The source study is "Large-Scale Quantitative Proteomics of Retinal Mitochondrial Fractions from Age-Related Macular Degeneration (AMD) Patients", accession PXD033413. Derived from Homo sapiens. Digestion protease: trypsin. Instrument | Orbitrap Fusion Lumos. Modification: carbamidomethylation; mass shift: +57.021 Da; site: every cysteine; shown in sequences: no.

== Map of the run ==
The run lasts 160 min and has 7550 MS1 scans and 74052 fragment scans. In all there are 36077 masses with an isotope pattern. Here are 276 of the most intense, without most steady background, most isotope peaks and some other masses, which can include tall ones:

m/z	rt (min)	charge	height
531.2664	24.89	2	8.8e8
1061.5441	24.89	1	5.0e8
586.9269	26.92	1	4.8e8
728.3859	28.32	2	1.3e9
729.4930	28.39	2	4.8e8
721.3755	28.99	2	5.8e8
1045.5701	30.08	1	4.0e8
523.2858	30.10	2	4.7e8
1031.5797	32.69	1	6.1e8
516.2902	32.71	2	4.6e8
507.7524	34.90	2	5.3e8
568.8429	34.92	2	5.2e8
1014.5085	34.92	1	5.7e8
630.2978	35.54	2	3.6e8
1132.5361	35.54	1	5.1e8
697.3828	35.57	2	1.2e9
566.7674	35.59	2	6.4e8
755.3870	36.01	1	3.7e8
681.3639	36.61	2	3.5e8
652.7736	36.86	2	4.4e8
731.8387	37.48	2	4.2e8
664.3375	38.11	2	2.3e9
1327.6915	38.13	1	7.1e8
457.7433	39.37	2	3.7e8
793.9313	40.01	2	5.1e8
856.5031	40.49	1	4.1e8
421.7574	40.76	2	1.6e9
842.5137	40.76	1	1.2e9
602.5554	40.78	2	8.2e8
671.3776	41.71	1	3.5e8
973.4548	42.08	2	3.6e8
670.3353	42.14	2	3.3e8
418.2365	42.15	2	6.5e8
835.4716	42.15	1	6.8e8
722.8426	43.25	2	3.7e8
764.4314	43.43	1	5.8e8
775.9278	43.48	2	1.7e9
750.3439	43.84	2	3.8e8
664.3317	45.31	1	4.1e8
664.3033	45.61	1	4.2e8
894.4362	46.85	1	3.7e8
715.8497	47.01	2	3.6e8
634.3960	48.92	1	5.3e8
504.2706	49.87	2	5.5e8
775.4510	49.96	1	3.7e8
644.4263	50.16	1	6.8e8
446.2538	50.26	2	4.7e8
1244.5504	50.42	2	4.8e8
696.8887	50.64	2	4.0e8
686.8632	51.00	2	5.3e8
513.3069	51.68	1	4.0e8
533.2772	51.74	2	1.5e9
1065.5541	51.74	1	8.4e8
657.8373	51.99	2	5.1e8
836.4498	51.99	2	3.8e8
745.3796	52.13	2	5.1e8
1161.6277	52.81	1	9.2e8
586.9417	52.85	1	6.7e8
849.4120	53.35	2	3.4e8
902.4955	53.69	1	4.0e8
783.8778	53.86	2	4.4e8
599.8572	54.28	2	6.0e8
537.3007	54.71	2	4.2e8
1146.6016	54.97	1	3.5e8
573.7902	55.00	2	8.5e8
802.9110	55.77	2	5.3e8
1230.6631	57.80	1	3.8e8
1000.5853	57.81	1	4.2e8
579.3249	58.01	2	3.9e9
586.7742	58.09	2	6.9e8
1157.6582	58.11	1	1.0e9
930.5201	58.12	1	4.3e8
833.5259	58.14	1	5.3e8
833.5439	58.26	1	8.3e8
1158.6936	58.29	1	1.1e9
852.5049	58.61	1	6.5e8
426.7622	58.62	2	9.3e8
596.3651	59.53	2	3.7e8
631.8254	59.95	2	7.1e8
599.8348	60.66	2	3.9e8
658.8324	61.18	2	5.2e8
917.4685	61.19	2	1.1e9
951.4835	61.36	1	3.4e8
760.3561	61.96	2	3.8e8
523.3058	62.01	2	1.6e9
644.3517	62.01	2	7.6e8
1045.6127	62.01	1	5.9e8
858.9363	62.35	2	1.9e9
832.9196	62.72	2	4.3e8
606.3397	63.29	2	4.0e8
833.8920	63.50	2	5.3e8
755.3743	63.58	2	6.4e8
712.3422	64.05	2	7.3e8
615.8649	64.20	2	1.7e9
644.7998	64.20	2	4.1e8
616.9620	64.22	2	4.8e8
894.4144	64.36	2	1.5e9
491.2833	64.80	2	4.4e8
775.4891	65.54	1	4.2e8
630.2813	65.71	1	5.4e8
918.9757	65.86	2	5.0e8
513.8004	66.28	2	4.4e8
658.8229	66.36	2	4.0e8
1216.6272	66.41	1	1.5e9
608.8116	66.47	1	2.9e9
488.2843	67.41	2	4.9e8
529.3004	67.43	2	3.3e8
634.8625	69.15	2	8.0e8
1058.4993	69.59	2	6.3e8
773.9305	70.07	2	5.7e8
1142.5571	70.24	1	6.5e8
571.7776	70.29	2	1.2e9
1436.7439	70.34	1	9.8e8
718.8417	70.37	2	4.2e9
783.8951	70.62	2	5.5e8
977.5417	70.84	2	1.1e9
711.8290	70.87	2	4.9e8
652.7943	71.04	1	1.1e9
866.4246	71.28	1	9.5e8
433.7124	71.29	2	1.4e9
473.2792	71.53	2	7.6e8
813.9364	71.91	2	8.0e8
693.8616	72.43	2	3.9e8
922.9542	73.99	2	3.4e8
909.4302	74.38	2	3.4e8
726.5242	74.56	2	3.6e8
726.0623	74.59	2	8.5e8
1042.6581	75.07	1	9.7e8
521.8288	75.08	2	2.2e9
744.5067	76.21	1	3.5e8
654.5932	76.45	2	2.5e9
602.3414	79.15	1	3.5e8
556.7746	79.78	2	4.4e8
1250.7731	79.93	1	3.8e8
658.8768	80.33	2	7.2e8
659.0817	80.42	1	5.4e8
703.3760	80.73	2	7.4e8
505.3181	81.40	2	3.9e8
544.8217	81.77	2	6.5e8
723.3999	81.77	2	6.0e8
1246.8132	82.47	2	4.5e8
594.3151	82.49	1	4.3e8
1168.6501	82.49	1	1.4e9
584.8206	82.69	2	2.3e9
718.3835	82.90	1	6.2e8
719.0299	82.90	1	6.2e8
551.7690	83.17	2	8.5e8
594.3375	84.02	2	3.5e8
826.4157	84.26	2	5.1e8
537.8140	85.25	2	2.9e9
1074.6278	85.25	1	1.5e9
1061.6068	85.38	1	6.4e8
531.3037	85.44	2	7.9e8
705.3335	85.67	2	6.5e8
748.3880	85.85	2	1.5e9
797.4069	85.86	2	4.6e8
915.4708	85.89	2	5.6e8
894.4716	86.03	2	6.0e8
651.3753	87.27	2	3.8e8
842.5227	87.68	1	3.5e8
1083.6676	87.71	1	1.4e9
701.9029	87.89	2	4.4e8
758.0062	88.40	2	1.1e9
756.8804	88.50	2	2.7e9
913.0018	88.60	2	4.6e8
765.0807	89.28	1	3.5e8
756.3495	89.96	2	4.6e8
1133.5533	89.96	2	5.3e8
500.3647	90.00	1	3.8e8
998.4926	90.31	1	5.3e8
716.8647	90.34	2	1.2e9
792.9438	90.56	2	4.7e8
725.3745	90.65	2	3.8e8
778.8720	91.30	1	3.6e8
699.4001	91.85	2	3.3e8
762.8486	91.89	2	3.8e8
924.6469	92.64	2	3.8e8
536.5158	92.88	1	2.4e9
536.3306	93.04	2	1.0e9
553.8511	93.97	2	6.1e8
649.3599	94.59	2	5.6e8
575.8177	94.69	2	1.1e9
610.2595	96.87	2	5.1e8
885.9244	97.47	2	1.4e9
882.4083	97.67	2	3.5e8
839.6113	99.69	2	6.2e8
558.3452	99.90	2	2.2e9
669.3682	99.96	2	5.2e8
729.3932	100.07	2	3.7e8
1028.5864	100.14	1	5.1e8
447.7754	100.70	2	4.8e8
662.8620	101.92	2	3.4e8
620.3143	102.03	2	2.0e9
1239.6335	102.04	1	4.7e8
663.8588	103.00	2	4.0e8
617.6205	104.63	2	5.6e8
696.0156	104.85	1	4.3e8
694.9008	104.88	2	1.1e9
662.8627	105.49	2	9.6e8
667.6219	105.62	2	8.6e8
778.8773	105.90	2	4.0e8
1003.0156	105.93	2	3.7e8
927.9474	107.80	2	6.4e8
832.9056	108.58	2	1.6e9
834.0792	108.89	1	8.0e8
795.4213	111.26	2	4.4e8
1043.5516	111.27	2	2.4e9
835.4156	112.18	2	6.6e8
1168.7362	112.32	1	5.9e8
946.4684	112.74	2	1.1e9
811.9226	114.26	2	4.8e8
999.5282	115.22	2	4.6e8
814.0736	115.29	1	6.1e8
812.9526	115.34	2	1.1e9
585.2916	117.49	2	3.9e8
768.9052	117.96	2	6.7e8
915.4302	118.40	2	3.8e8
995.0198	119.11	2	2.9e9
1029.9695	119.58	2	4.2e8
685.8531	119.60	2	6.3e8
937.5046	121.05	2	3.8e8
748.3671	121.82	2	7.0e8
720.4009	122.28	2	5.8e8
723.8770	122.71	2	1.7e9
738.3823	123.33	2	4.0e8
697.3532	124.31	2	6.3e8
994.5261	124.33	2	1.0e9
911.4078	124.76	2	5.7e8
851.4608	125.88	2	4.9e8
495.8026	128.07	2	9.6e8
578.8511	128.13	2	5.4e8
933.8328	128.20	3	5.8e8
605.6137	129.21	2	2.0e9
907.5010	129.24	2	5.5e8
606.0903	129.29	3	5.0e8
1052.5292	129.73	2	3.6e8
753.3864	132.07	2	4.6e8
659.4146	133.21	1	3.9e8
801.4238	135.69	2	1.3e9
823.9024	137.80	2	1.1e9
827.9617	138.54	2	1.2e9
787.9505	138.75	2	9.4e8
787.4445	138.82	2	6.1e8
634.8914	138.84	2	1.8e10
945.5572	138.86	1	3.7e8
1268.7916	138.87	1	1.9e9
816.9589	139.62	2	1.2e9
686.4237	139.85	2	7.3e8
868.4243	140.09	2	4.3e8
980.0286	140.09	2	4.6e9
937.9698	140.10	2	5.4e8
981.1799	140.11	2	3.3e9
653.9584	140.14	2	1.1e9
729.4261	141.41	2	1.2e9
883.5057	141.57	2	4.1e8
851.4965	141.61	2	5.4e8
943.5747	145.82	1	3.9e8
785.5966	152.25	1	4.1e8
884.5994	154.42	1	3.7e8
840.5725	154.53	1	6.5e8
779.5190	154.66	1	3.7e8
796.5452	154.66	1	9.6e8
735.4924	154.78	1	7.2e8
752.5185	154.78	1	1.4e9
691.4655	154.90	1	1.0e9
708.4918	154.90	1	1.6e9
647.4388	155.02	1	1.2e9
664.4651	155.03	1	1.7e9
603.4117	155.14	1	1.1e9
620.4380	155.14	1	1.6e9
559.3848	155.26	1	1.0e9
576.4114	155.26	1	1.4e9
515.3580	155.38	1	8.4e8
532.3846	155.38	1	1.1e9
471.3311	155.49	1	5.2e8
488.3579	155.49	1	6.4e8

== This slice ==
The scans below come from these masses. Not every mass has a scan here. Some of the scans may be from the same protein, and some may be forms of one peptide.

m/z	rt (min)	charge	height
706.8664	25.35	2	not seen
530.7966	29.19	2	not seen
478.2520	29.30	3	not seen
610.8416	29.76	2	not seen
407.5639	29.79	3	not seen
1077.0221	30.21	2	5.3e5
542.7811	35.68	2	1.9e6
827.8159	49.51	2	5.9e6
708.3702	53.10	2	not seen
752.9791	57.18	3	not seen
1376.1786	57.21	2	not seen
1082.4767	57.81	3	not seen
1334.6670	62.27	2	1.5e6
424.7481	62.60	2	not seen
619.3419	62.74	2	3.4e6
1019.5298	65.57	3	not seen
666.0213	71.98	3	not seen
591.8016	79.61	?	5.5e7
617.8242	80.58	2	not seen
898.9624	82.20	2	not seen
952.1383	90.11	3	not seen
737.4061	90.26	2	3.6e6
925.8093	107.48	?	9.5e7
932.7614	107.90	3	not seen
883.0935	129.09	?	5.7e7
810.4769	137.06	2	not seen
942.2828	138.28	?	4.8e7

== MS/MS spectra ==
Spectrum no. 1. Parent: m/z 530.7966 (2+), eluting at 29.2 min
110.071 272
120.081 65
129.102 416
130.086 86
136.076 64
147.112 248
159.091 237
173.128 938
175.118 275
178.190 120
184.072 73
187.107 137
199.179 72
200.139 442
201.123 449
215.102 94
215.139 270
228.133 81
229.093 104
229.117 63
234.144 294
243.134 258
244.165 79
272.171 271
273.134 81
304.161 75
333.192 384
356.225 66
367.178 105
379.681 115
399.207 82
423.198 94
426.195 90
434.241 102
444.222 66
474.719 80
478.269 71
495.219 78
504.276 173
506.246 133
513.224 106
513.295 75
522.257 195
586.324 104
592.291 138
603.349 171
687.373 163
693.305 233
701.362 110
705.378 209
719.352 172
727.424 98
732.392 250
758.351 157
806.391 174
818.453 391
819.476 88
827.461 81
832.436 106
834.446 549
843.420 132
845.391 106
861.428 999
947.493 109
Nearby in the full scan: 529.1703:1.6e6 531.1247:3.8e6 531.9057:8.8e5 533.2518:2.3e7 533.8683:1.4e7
Candidates, best first:
  LEIIDKDSK (99%)
Protein: Mitochondrial disaggregase (CLPB, Q9H078)
Interpreted peaks: 129.102 -> y1-H2O, 130.086 -> y1-NH3, 147.112 -> y1, 215.139 -> a2, 234.144 -> y2, 243.134 -> b2, 592.291 -> y5, 687.373 -> y6-H2O, 705.378 -> y6, 818.453 -> y7, 827.461 -> b7, 947.493 -> y8

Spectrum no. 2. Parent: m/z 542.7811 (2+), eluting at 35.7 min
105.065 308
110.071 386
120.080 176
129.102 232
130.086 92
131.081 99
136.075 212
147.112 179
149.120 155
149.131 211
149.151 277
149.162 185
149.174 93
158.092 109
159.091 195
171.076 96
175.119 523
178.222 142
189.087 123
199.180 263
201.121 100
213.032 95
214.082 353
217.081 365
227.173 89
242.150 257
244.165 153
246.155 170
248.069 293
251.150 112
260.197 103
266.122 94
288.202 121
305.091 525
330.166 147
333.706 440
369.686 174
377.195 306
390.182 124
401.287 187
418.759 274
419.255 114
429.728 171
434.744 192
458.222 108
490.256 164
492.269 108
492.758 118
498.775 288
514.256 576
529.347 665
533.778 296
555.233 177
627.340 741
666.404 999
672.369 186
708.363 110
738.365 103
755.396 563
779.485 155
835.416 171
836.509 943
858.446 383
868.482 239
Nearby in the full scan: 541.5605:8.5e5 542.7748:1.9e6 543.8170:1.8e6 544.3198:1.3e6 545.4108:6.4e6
Candidates, best first:
  TDLQLHMAR (99%)
Protein: Sorting nexin-25 (SNX25, Q9H3E2)
Interpreted peaks: 110.071 -> immonium H, 158.092 -> y1-NH3, 175.119 -> y1, 189.087 -> a2, 217.081 -> b2, 246.155 -> y2, 330.166 -> b3, 369.686 -> y6-NH3++, 377.195 -> y3, 434.744 -> y7++, 458.222 -> b4, 514.256 -> y4, 533.778 -> parent-H2O++, 627.340 -> y5, 708.363 -> b6, 738.365 -> y6-NH3, 755.396 -> y6, 868.482 -> y7
Probably co-isolated: SCGLHQLLR, 2+, precursor 542.29. Ions: 248.069 -> b2, 288.202 -> y2, 305.091 -> b3, 401.287 -> y3, 529.347 -> y4, 555.233 -> b5, 666.404 -> y5, 779.485 -> y6, 836.509 -> y7

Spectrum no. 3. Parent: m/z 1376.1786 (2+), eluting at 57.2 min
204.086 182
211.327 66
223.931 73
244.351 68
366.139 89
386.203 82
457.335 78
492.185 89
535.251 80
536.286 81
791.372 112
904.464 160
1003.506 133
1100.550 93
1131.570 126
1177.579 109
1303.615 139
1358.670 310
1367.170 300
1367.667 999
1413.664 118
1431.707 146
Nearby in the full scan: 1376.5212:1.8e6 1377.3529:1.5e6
Candidates, best first:
  QHDQLEAQKLEYHQVIQQMEQK (90%)
Protein: Nucleobindin-2 (NUCB2, P80303)
Interpreted peaks: 386.203 -> y3-H2O, 492.185 -> b4-NH3, 535.251 -> y4, 791.372 -> y6, 904.464 -> y7, 1003.506 -> y8, 1100.550 -> b18-NH3++, 1131.570 -> y9, 1177.579 -> y19-NH3++, 1303.615 -> b11-NH3, 1367.170 -> parent-H2O++, 1367.667 -> parent-NH3++, 1431.707 -> y11

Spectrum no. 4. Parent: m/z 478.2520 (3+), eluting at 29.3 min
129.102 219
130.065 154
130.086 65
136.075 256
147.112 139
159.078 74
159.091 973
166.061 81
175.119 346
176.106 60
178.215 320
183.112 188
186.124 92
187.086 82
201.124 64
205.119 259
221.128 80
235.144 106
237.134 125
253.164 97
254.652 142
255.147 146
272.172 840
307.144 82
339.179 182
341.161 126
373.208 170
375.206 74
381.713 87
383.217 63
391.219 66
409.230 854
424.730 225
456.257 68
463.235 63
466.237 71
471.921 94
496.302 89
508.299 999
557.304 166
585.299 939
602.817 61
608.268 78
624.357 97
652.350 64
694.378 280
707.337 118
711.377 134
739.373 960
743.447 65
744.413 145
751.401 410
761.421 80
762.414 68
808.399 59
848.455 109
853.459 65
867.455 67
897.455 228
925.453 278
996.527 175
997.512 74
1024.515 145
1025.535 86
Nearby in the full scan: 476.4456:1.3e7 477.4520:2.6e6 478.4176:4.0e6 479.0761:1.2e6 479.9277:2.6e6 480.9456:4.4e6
Candidates, best first:
  LREGEPGWVHPR (99%)
Protein: Galactosylgalactosylxylosylprotein 3-beta-glucuronosyltransferase 3 (B3GAT3, O94766)
Interpreted peaks: 159.091 -> immonium W, 175.119 -> y1, 205.119 -> y3++, 237.134 -> internal-VH, 253.164 -> b2-NH3, 254.652 -> y4++, 255.147 -> y2-NH3, 272.172 -> y2, 339.179 -> y5-NH3++, 341.161 -> internal-PGW, 391.219 -> y3-H2O, 409.230 -> y3, 424.730 -> y7++, 456.257 -> b4, 463.235 -> b8++, 508.299 -> y4, 557.304 -> a5, 585.299 -> b5, 694.378 -> y5, 711.377 -> a7, 739.373 -> b7, 751.401 -> y6, 848.455 -> y7, 897.455 -> a8, 925.453 -> b8, 996.527 -> a9, 1024.515 -> b9

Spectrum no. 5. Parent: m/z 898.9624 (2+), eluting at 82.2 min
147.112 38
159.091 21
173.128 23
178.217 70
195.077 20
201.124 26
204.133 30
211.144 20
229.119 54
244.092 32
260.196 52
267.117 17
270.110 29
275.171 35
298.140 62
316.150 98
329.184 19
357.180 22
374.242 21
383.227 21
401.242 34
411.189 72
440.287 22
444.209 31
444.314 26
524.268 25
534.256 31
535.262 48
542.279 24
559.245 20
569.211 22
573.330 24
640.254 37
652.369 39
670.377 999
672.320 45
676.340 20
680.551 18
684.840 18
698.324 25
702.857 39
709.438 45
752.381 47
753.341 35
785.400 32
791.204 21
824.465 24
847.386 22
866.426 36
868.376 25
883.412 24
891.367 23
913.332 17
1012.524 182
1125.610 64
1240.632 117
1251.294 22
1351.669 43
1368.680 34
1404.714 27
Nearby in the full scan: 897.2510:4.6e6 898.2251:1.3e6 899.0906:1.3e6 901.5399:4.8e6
Candidates, best first:
  LDSLQDIGMDHQALLK (99%)
Protein: Nucleobindin-2 (NUCB2, P80303)
Interpreted peaks: 147.112 -> y1, 201.124 -> a2, 229.119 -> b2, 260.196 -> y2, 298.140 -> b3-H2O, 316.150 -> b3, 329.184 -> internal-SLQ, 444.209 -> internal-DSLQ, 444.314 -> y4, 672.320 -> b6, 676.340 -> y12-NH3++, 684.840 -> y12++, 709.438 -> y6, 785.400 -> b7, 824.465 -> y7, 1012.524 -> y9, 1125.610 -> y10, 1240.632 -> y11, 1351.669 -> y12-NH3, 1368.680 -> y12

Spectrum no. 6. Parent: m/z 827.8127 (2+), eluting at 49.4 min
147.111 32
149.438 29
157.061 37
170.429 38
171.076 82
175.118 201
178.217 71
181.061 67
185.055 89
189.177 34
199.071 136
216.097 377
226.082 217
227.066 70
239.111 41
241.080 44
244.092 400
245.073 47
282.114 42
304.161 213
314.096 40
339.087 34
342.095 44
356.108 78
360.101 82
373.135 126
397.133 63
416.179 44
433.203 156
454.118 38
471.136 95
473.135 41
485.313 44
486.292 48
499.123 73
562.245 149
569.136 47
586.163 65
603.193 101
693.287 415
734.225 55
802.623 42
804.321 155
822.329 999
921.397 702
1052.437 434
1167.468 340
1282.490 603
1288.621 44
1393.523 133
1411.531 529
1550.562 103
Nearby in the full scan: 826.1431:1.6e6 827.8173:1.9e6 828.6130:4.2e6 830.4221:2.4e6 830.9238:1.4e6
Candidates, best first:
  NEEDDMVEMEEER (99%)
Protein: Nucleobindin-2 (NUCB2, P80303)
Interpreted peaks: 175.118 -> y1, 216.097 -> a2, 226.082 -> b2-H2O, 227.066 -> b2-NH3, 244.092 -> b2, 304.161 -> y2, 342.095 -> internal-EDD-H2O, 356.108 -> b3-NH3, 360.101 -> internal-EDD, 373.135 -> b3, 416.179 -> y3-NH3, 433.203 -> y3, 471.136 -> b4-NH3, 562.245 -> y4, 586.163 -> b5-NH3, 603.193 -> b5, 693.287 -> y5, 734.225 -> b6, 804.321 -> y6-H2O, 822.329 -> y6, 921.397 -> y7, 1052.437 -> y8, 1167.468 -> y9, 1282.490 -> y10, 1393.523 -> y11-H2O, 1411.531 -> y11

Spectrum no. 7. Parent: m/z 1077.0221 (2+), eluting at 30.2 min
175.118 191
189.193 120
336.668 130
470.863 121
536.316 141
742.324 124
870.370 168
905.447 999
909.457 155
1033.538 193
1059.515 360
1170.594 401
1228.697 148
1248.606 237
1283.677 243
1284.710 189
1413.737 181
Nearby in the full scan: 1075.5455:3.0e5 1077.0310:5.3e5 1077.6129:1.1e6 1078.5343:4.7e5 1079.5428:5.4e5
Candidates, best first:
  YGDYNKEIHKPGYLANDR (90%)
Protein: Radixin (RDX, P35241)
Interpreted peaks: 175.118 -> y1, 870.370 -> b7, 905.447 -> y8, 909.457 -> y15++, 1033.538 -> y9, 1170.594 -> y10, 1248.606 -> b10, 1283.677 -> y11

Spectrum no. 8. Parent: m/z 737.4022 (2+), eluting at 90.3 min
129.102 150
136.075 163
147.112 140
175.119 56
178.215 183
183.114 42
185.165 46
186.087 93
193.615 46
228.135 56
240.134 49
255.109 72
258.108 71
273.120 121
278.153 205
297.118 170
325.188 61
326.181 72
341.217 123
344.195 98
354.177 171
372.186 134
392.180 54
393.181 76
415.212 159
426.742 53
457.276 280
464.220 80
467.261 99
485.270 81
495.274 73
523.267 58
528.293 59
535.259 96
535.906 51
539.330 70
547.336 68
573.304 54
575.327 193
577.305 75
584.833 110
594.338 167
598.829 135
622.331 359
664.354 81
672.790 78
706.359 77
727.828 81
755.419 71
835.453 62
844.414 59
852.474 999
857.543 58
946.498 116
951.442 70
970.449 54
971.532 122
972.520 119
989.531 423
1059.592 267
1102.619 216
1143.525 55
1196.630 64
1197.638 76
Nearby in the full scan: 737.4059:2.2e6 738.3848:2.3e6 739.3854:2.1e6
Candidates, best first:
  AGGSVIHPLNLHMK (99%)
Protein: Prenylcysteine oxidase 1 (PCYOX1, Q9UHG3)
Interpreted peaks: 129.102 -> y1-H2O, 147.112 -> y1, 186.087 -> b3, 228.135 -> internal-LN, 255.109 -> b4-H2O, 273.120 -> b4, 278.153 -> y2, 325.188 -> internal-PLN, 341.217 -> internal-LNL, 344.195 -> a5, 354.177 -> b5-H2O, 372.186 -> b5, 415.212 -> y3, 426.742 -> y7++, 457.276 -> a6, 467.261 -> b6-H2O, 485.270 -> b6, 495.274 -> y8++, 528.293 -> y4, 575.327 -> internal-PLNLH, 594.338 -> a7, 598.829 -> b12++, 622.331 -> b7, 664.354 -> b13++, 755.419 -> y6, 835.453 -> y7-NH3, 852.474 -> y7, 946.498 -> b10, 972.520 -> y8-NH3, 989.531 -> y8, 1059.592 -> b11, 1102.619 -> y9, 1196.630 -> b12, 1197.638 -> b12 isotope

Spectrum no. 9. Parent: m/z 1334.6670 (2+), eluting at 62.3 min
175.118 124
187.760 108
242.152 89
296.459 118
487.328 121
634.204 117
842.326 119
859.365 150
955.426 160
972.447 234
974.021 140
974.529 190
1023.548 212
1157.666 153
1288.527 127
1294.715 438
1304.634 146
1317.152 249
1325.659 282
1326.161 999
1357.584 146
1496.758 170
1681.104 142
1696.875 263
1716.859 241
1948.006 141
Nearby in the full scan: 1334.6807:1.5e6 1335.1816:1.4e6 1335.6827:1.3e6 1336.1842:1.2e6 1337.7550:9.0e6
Candidates, best first:
  QDTYDVHLSLSDHGNKEQLTVIR (90%)
Protein: Cadherin-3 (CDH3, P22223)
Interpreted peaks: 175.118 -> y1, 842.326 -> b7-NH3, 859.365 -> b7, 955.426 -> b8-NH3, 972.447 -> b8, 974.021 -> y17++, 974.529 -> y17++ isotope, 1023.548 -> y18++, 1157.666 -> y10, 1294.715 -> y11, 1325.659 -> parent-H2O++, 1326.161 -> parent-NH3++, 1357.584 -> b12-NH3, 1496.758 -> y13, 1696.875 -> y15

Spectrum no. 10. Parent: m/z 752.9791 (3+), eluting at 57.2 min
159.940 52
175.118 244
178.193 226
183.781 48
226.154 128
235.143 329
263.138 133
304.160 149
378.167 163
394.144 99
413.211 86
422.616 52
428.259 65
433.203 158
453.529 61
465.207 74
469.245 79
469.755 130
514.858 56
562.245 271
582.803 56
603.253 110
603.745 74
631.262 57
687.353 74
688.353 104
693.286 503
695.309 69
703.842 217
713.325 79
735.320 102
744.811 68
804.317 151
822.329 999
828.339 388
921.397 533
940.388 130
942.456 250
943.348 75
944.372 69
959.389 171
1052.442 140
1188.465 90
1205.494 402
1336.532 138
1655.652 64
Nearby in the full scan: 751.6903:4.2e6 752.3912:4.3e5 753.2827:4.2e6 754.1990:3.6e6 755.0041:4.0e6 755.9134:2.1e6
Against scan 6, this peptide measures about 602.30 Da heavier. Recurring here: scan 6's y1, y2, y3, y4, y5, y6, y7 and y8. Shifted by that mass: that scan's b5 to 1205.494 (b10 here), b6 to 1336.532 (b11 here).
Candidates, best first:
  VYDPKNEEDDMVEMEEER (99%)
Protein: Nucleobindin-2 (NUCB2, P80303)
Interpreted peaks: 175.118 -> y1, 226.154 -> internal-PK, 235.143 -> a2, 263.138 -> b2, 304.160 -> y2, 378.167 -> b3, 433.203 -> y3, 562.245 -> y4, 603.253 -> b10++, 693.286 -> y5, 804.317 -> y6-H2O, 822.329 -> y6, 921.397 -> y7, 940.388 -> y15++, 1052.442 -> y8, 1188.465 -> b10-NH3, 1205.494 -> b10, 1336.532 -> b11

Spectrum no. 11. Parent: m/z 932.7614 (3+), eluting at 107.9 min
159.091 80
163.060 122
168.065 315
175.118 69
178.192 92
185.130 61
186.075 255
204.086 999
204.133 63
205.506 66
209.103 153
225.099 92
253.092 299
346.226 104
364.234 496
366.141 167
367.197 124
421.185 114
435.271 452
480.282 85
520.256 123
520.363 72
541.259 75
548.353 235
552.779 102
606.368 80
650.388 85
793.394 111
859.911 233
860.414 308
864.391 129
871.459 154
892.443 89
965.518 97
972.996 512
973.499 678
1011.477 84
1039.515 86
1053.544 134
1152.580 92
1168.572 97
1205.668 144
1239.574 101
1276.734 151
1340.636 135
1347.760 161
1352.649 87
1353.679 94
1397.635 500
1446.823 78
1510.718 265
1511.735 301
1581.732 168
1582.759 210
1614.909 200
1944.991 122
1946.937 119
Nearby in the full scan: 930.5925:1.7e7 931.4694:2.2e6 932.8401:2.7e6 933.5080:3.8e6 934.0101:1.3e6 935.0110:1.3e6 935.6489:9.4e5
Candidates, best first:
  LLHALGGDDFLGMLN[+1054.3700]R (90%)
Protein: Prenylcysteine oxidase 1 (PCYOX1, Q9UHG3)
Interpreted peaks: 168.065 -> HexNAc-2H2O, 175.118 -> y1, 186.075 -> HexNAc-H2O, 204.086 -> HexNAc, 346.226 -> b3-H2O, 364.234 -> b3, 366.141 -> HexHexNAc, 435.271 -> b4, 520.256 -> b10++, 548.353 -> b5, 871.459 -> Y0++, 892.443 -> b9, 972.996 -> Y1++, 973.499 -> Y1++ isotope, 1039.515 -> b10, 1944.991 -> Y1

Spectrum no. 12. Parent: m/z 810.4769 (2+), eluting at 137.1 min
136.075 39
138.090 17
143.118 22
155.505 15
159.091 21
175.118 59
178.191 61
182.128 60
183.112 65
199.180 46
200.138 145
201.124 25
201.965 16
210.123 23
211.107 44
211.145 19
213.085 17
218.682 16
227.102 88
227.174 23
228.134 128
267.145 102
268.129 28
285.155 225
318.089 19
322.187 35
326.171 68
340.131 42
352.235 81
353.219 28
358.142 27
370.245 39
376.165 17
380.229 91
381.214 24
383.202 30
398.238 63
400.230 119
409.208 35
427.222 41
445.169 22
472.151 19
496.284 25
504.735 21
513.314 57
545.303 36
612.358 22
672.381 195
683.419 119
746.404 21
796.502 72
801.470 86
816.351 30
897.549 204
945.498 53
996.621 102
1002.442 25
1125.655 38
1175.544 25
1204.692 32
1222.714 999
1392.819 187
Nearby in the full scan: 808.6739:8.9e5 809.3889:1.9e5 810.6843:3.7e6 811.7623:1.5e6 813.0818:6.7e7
Candidates, best first:
  QVGLPEVTLGLLPGAR (99%)
Protein: Peroxisomal bifunctional enzyme (EHHADH, Q08426)
Interpreted peaks: 175.118 -> y1, 183.112 -> internal-VT-H2O, 199.180 -> internal-LL-CO, 200.138 -> a2, 201.124 -> internal-VT, 210.123 -> b2-H2O, 211.107 -> b2-NH3, 211.145 -> internal-LP, 227.102 -> internal-PE, 227.174 -> internal-LL, 228.134 -> b2, 267.145 -> b3-H2O, 268.129 -> b3-NH3, 285.155 -> b3, 326.171 -> internal-PEV, 370.245 -> a4, 380.229 -> b4-H2O, 381.214 -> b4-NH3, 383.202 -> y4-NH3, 398.238 -> b4, 400.230 -> y4, 496.284 -> y5-NH3, 513.314 -> y5, 683.419 -> y7, 796.502 -> y8, 801.470 -> parent-H2O++, 897.549 -> y9, 996.621 -> y10, 1125.655 -> y11, 1204.692 -> y12-H2O, 1222.714 -> y12, 1392.819 -> y14

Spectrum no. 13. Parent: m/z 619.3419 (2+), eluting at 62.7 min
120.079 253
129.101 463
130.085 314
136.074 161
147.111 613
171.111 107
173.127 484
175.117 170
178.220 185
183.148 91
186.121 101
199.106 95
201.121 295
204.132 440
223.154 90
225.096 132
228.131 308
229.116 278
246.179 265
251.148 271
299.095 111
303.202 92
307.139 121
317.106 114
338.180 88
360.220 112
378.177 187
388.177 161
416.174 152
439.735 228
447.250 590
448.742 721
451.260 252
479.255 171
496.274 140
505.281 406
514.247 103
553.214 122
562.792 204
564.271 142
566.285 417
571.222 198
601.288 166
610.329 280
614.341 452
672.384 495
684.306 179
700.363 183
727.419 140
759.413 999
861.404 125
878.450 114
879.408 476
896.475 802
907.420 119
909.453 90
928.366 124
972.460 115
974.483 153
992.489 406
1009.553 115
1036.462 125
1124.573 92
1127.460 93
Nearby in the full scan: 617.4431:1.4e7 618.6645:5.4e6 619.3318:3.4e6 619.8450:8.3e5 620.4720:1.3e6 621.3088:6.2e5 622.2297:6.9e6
Candidates, best first:
  DLSSFVTKNVK (80%)
  LDSSFVTKNVK (5%)
Two adjacent residues could be the other way round.
Protein: Kinesin-like protein KIF3C (KIF3C, O14782), if the peptide is right
Interpreted peaks under the best match: 120.079 -> immonium F, 129.101 -> y1-H2O, 130.085 -> y1-NH3, 147.111 -> y1, 201.121 -> a2, 229.116 -> b2, 246.179 -> y2, 360.220 -> y3, 439.735 -> b8++, 496.274 -> y9-H2O++, 505.281 -> y9++, 610.329 -> parent-H2O++, 878.450 -> b8, 974.483 -> b9-H2O, 992.489 -> b9, 1009.553 -> y9
Probably co-isolated: HSQSMIEDAQLPLEQK, 3+, precursor 618.64. Ions: 225.096 -> b2, 571.222 -> b5, 614.341 -> y5, 684.306 -> b6, 928.366 -> b8, 1127.460 -> b10

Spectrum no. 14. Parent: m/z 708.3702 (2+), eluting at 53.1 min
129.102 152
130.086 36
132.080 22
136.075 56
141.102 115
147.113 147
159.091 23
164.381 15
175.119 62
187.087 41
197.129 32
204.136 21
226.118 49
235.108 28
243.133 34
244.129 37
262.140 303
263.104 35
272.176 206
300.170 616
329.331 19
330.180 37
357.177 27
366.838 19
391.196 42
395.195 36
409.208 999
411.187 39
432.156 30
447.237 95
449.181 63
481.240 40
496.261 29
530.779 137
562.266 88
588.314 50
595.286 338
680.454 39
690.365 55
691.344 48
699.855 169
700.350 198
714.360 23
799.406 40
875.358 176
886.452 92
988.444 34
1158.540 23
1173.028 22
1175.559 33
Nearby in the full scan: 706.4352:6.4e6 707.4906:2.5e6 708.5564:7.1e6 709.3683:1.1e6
Candidates, best first: not identified

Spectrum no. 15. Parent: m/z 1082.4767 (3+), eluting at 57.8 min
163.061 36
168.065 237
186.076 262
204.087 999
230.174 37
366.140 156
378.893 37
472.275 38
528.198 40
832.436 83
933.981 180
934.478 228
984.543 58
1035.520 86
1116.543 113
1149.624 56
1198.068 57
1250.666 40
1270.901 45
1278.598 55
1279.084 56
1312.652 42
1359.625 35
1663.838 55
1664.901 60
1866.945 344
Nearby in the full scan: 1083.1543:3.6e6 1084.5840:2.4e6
Candidates, best first:
  GELN[+1581.5551]TSIFSSRPIDK (90%)
Protein: Prenylcysteine oxidase 1 (PCYOX1, Q9UHG3)
Interpreted peaks: 168.065 -> HexNAc-2H2O, 186.076 -> HexNAc-H2O, 204.087 -> HexNAc, 366.140 -> HexHexNAc, 472.275 -> y4, 528.198 -> Hex2HexNAc, 832.436 -> Y0++, 933.981 -> Y1++, 934.478 -> Y1++ isotope, 1035.520 -> Y2++, 1116.543 -> Y3++, 1149.624 -> y10, 1250.666 -> y11, 1278.598 -> Y5++, 1663.838 -> Y0, 1866.945 -> Y1

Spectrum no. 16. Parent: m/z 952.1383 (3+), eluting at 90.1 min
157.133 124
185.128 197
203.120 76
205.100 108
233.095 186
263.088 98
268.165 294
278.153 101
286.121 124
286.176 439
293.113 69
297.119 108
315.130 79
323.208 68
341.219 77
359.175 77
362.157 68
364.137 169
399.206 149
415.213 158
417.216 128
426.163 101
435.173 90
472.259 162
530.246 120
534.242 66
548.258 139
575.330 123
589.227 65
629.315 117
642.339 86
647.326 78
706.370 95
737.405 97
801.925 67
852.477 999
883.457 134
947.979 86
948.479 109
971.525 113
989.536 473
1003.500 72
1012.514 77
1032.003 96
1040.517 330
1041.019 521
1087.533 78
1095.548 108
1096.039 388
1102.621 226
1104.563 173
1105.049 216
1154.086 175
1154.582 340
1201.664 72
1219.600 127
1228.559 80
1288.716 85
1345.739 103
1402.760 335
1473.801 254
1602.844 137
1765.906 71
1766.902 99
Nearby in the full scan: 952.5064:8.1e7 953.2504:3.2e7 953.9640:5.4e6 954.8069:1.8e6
Relative to scan 8, this peptide measures about 1380.60 Da heavier. The peaks in common include that scan's y2, y3, y7, y8 and y9.
Candidates, best first:
  LATMMVQGQEYEAGGSVIHPLNLHMK (99%)
Protein: Prenylcysteine oxidase 1 (PCYOX1, Q9UHG3)
Interpreted peaks: 157.133 -> a2, 185.128 -> b2, 205.100 -> internal-TM-CO, 233.095 -> internal-TM, 263.088 -> internal-MM, 268.165 -> b3-H2O, 278.153 -> y2, 286.176 -> b3, 293.113 -> internal-EY, 297.119 -> internal-GQE-H2O, 315.130 -> internal-GQE, 341.219 -> internal-LNL, 359.175 -> internal-MVQ, 362.157 -> internal-MMV, 364.137 -> internal-TMM, 399.206 -> b4-H2O, 415.213 -> y3, 417.216 -> b4, 435.173 -> internal-ATMM, 530.246 -> b5-H2O, 548.258 -> b5, 575.330 -> internal-PLNLH, 629.315 -> b6-H2O, 642.339 -> y5, 647.326 -> b6, 706.370 -> internal-PLNLHM, 737.405 -> y14++, 801.925 -> y15++, 852.477 -> y7, 883.457 -> y16++, 947.979 -> y17++, 948.479 -> y17++ isotope, 989.536 -> y8, 1003.500 -> y18-NH3++, 1032.003 -> y19-NH3++, 1040.517 -> y19++, 1041.019 -> y19++ isotope, 1095.548 -> y20-H2O++, 1096.039 -> y20-NH3++, 1102.621 -> y9, 1154.086 -> y21++, 1154.582 -> y21++ isotope, 1219.600 -> y22++, 1288.716 -> y11, 1345.739 -> y12, 1402.760 -> y13, 1473.801 -> y14, 1602.844 -> y15, 1765.906 -> y16, 1766.902 -> y16 isotope

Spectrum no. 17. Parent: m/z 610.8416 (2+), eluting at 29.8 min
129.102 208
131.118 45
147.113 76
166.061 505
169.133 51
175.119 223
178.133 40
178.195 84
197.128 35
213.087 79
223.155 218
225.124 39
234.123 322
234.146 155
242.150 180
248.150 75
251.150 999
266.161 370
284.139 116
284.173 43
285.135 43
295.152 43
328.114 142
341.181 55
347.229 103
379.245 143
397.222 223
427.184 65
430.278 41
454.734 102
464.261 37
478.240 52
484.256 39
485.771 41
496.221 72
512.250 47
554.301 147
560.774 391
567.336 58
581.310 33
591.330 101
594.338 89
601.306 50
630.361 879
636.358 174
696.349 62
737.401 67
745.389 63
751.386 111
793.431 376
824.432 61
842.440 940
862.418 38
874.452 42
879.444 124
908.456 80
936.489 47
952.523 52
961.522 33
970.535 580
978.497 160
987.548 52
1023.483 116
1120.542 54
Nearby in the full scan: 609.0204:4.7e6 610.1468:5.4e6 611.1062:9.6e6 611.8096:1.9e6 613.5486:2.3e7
Candidates, best first:
  IHKPDPWLSK (99%)
Protein: Peroxisomal bifunctional enzyme (EHHADH, Q08426)
Interpreted peaks: 129.102 -> y1-H2O, 147.113 -> y1, 213.087 -> internal-PD, 223.155 -> a2, 234.146 -> y2, 251.150 -> b2, 266.161 -> internal-HK, 284.139 -> internal-PW, 341.181 -> internal-KPD, 347.229 -> y3, 379.245 -> b3, 397.222 -> internal-PWL, 478.240 -> internal-HKPD, 484.256 -> internal-PWLS, 485.771 -> y8++, 496.221 -> internal-PDPW, 512.250 -> internal-DPWL, 554.301 -> y9++, 591.330 -> b5, 630.361 -> y5, 745.389 -> y6, 824.432 -> y7-H2O, 842.440 -> y7, 874.452 -> b7, 952.523 -> y8-H2O, 970.535 -> y8, 987.548 -> b8

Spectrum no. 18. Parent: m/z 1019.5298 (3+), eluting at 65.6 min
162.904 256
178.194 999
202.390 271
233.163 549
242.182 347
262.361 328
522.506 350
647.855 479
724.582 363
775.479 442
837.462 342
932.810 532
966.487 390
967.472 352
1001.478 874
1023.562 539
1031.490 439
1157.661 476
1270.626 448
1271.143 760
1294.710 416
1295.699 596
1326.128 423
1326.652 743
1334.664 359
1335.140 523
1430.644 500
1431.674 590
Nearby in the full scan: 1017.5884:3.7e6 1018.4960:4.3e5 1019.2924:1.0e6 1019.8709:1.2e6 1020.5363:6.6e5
Relative to scan 9, the neutral mass is about 388.25 Da heavier. The peaks in common include that scan's y10, y11 and y18++.
Candidates, best first:
  FLKQDTYDVHLSLSDHGNKEQLTVIR (60%)
  another sequence or form (40%)
Protein: Cadherin-3 (CDH3, P22223), if the peptide is right
Interpreted peaks: 233.163 -> a2, 647.855 -> y11++, 932.810 -> y24+++, 1023.562 -> y18++, 1157.661 -> y10, 1270.626 -> y22++, 1294.710 -> y11, 1326.128 -> y23-NH3++, 1326.652 -> b23-H2O++, 1334.664 -> y23++

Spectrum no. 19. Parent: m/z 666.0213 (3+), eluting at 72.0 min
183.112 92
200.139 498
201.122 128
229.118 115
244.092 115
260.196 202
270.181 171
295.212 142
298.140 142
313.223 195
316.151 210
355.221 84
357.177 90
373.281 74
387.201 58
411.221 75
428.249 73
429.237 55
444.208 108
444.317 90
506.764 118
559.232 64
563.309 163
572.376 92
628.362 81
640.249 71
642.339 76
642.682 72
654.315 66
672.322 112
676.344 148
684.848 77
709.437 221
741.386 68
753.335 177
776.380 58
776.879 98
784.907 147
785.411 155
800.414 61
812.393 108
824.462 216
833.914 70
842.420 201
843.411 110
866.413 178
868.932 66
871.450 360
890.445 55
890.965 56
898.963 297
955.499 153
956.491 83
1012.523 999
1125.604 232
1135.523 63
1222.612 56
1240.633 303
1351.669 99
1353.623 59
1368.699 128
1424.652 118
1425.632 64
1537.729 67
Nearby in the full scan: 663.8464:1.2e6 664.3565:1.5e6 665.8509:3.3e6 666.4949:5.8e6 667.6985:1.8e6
Compared with scan 5, this peptide measures about 199.13 Da heavier. Recurring here: that scan's y4, y6, y7, y9, y10, y11, y12 and y12++. Shifted by that mass: that scan's b2 to 428.249 (b4 here), b6 to 871.450 (b8 here).
Candidates, best first:
  AKLDSLQDIGMDHQALLK (99%)
Protein: Nucleobindin-2 (NUCB2, P80303)
Interpreted peaks: 183.112 -> b2-NH3, 200.139 -> b2, 201.122 -> internal-SL, 229.118 -> internal-LD, 244.092 -> internal-QD, 260.196 -> y2, 295.212 -> b3-H2O, 298.140 -> internal-LDS-H2O, 313.223 -> b3, 316.151 -> internal-LDS, 355.221 -> y6++, 357.177 -> internal-LQD, 373.281 -> y3, 411.221 -> b4-NH3, 428.249 -> b4, 444.208 -> internal-DSLQ, 444.317 -> y4, 506.764 -> y9++, 563.309 -> y10++, 572.376 -> y5, 628.362 -> b6, 642.339 -> y17+++, 684.848 -> y12++, 709.437 -> y6, 741.386 -> y13++, 776.879 -> b14++, 784.907 -> y14++, 785.411 -> y14++ isotope, 812.393 -> b15++, 824.462 -> y7, 833.914 -> y15-NH3++, 842.420 -> y15++, 868.932 -> b16++, 871.450 -> b8, 890.445 -> y16-NH3++, 898.963 -> y16++, 955.499 -> y8, 1012.523 -> y9, 1125.604 -> y10, 1222.612 -> y11-H2O, 1240.633 -> y11, 1351.669 -> y12-NH3, 1368.699 -> y12

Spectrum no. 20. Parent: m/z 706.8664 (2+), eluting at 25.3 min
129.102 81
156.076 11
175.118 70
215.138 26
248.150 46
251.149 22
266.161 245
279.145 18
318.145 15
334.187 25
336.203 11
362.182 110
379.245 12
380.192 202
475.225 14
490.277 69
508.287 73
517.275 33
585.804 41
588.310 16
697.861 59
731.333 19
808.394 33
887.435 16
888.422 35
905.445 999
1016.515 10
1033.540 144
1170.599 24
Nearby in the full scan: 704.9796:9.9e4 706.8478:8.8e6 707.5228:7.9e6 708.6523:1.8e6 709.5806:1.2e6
Against scan 7, the neutral mass is about 740.31 Da lighter. Shared peaks include scan 7's y1, y8, y9 and y10. Moved by the same mass: that scan's b10 to 508.287 (b4 here).
Candidates, best first:
  EIHKPGYLANDR (99%)
Protein: Radixin (RDX, P35241)
Interpreted peaks: 175.118 -> y1, 215.138 -> a2, 251.149 -> internal-IH, 266.161 -> internal-HK, 318.145 -> internal-PGY, 362.182 -> b3-H2O, 379.245 -> internal-IHK, 380.192 -> b3, 475.225 -> y4, 490.277 -> b4-H2O, 508.287 -> b4, 517.275 -> y9++, 585.804 -> y10++, 588.310 -> y5, 697.861 -> parent-H2O++, 808.394 -> y7, 887.435 -> y8-H2O, 888.422 -> y8-NH3, 905.445 -> y8, 1016.515 -> y9-NH3, 1033.540 -> y9, 1170.599 -> y10

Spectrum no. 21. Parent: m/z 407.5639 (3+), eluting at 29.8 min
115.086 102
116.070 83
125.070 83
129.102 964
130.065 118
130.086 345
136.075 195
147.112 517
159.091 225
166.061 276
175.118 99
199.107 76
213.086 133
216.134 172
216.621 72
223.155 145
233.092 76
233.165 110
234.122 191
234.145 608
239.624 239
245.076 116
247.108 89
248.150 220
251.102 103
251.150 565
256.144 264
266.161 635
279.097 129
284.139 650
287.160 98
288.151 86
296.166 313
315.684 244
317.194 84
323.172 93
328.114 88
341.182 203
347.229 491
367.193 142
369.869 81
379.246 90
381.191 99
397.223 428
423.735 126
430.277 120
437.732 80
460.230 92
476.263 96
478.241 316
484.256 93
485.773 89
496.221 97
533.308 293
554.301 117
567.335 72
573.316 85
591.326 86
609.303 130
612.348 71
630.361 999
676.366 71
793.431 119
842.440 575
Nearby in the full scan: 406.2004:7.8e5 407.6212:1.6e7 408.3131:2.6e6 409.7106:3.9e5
The same neutral mass as scan 17, in a different charge state and at about the same time. Shared peaks include scan 17's b5, y1, y2, y3, y5, y7, y8++ and y9++.
Candidates, best first:
  IHKPDPWLSK (99%)
Protein: Peroxisomal bifunctional enzyme (EHHADH, Q08426)
Interpreted peaks: 129.102 -> y1-H2O, 130.086 -> y1-NH3, 147.112 -> y1, 159.091 -> immonium W, 213.086 -> internal-PD, 216.134 -> y2-H2O, 223.155 -> a2, 234.145 -> y2, 251.150 -> b2, 256.144 -> internal-PW-CO, 266.161 -> internal-HK, 284.139 -> internal-PW, 287.160 -> b5-H2O++, 296.166 -> b5++, 315.684 -> y5++, 341.182 -> internal-KPD, 347.229 -> y3, 369.869 -> y9+++, 379.246 -> b3, 397.223 -> internal-PWL, 437.732 -> b7++, 478.241 -> internal-HKPD, 484.256 -> internal-PWLS, 485.773 -> y8++, 496.221 -> internal-PDPW, 533.308 -> y4, 554.301 -> y9++, 573.316 -> b5-H2O, 591.326 -> b5, 609.303 -> internal-PDPWL, 612.348 -> y5-H2O, 630.361 -> y5, 842.440 -> y7

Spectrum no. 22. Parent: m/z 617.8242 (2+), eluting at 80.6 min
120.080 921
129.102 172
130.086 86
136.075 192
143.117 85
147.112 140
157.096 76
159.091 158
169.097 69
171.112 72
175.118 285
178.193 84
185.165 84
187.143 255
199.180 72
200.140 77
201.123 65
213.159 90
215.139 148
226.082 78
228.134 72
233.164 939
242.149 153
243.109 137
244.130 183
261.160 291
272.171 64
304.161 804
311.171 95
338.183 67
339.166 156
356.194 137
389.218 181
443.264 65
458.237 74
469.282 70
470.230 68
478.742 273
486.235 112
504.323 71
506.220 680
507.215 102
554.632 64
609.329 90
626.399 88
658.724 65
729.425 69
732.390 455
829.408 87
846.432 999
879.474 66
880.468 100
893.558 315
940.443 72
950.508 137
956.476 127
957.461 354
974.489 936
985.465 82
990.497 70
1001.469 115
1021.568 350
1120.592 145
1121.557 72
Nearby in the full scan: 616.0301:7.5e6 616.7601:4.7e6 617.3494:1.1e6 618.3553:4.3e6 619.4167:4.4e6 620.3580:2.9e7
Candidates, best first:
  FLQNLLSDER (99%)
Protein: Sorting nexin-25 (SNX25, Q9H3E2)
Interpreted peaks: 120.080 -> immonium F, 175.118 -> y1, 200.140 -> internal-NL-CO, 201.123 -> internal-LS, 228.134 -> internal-NL, 233.164 -> a2, 242.149 -> internal-LQ, 243.109 -> internal-QN, 261.160 -> b2, 304.161 -> y2, 356.194 -> internal-LQN, 389.218 -> b3, 478.742 -> y8-H2O++, 486.235 -> b4-NH3, 506.220 -> y4, 729.425 -> b6, 732.390 -> y6, 829.408 -> y7-NH3, 846.432 -> y7, 956.476 -> y8-H2O, 957.461 -> y8-NH3, 974.489 -> y8

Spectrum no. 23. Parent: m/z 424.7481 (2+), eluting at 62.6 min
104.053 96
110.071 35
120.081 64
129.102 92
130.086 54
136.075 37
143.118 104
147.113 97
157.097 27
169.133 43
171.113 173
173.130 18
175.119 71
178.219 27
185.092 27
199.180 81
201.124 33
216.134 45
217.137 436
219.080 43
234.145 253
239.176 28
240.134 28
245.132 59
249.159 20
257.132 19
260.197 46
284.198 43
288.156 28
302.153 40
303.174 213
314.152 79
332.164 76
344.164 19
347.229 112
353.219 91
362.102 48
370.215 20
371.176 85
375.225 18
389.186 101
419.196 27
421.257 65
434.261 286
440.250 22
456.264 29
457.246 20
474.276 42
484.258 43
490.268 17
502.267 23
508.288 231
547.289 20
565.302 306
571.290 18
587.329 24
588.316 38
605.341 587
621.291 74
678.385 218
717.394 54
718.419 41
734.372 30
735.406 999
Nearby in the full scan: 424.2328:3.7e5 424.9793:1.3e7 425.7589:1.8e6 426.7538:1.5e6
Candidates, best first:
  IGLMSLSK (99%)
Protein: Utrophin (UTRN, P46939)
Interpreted peaks: 104.053 -> immonium M, 129.102 -> y1-H2O, 130.086 -> y1-NH3, 143.118 -> a2, 147.113 -> y1, 171.113 -> b2, 173.130 -> internal-SL-CO, 201.124 -> internal-SL, 216.134 -> y2-H2O, 217.137 -> internal-LM-CO, 219.080 -> internal-MS, 234.145 -> y2, 245.132 -> internal-LM, 284.198 -> b3, 288.156 -> internal-SLS, 302.153 -> internal-GLM, 314.152 -> internal-LMS-H2O, 332.164 -> internal-LMS, 347.229 -> y3, 389.186 -> internal-GLMS, 419.196 -> internal-MSLS, 434.261 -> y4, 474.276 -> a5, 484.258 -> b5-H2O, 502.267 -> b5, 547.289 -> y5-H2O, 565.302 -> y5, 678.385 -> y6, 717.394 -> y7-H2O, 735.406 -> y7

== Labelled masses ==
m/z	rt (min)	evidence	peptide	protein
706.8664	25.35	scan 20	EIHKPGYLANDR	RDX
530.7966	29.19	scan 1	LEIIDKDSK	CLPB
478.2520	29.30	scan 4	LREGEPGWVHPR	B3GAT3
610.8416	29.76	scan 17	IHKPDPWLSK	EHHADH
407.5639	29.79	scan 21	IHKPDPWLSK	EHHADH
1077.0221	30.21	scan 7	YGDYNKEIHKPGYLANDR	RDX
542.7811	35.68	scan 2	TDLQLHMAR	SNX25
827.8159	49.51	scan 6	NEEDDMVEMEEER	NUCB2
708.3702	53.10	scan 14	unassigned	-
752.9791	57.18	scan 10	VYDPKNEEDDMVEMEEER	NUCB2
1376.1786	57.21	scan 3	QHDQLEAQKLEYHQVIQQMEQK	NUCB2
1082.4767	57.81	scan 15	GELN[+1581.5551]TSIFSSRPIDK	PCYOX1
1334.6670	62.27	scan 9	QDTYDVHLSLSDHGNKEQLTVIR	CDH3
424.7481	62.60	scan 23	IGLMSLSK	UTRN
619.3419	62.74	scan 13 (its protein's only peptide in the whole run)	DLSSFVTKNVK (uncertain)	KIF3C, if the peptide is right (rests on one peptide)
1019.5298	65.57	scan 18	FLKQDTYDVHLSLSDHGNKEQLTVIR (uncertain)	CDH3, if the peptide is right
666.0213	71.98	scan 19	AKLDSLQDIGMDHQALLK	NUCB2
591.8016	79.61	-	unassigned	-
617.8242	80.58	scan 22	FLQNLLSDER	SNX25
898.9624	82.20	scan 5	LDSLQDIGMDHQALLK	NUCB2
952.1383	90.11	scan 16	LATMMVQGQEYEAGGSVIHPLNLHMK	PCYOX1
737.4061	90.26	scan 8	AGGSVIHPLNLHMK	PCYOX1
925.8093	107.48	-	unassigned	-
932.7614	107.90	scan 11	LLHALGGDDFLGMLN[+1054.3700]R	PCYOX1
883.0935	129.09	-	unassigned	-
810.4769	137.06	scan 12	QVGLPEVTLGLLPGAR	EHHADH
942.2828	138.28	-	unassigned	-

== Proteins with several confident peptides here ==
- Scans 2 and 22: 2 peptides of Sorting nexin-25 (SNX25, Q9H3E2). These scans cover residues 491-499 and 601-610 of its 840 residues.
- Scans 3, 5, 6, 10 and 19: 5 peptides of Nucleobindin-2 (NUCB2, P80303). These scans cover residues 120-137, 277-294 and 378-399 of its 420 residues.
- Scans 7 and 20: 2 peptides of Radixin (RDX, P35241). These scans cover residues 134-151 of its 583 residues.
- Scans 8, 11, 15 and 16: 4 peptides of Prenylcysteine oxidase 1 (PCYOX1, Q9UHG3). These scans cover residues 75-100, 182-197 and 350-364 of its 505 residues.
- Scans 12, 17 and 21: 2 peptides of Peroxisomal bifunctional enzyme (EHHADH, Q08426). These scans cover residues 119-134 and 589-598 of its 723 residues.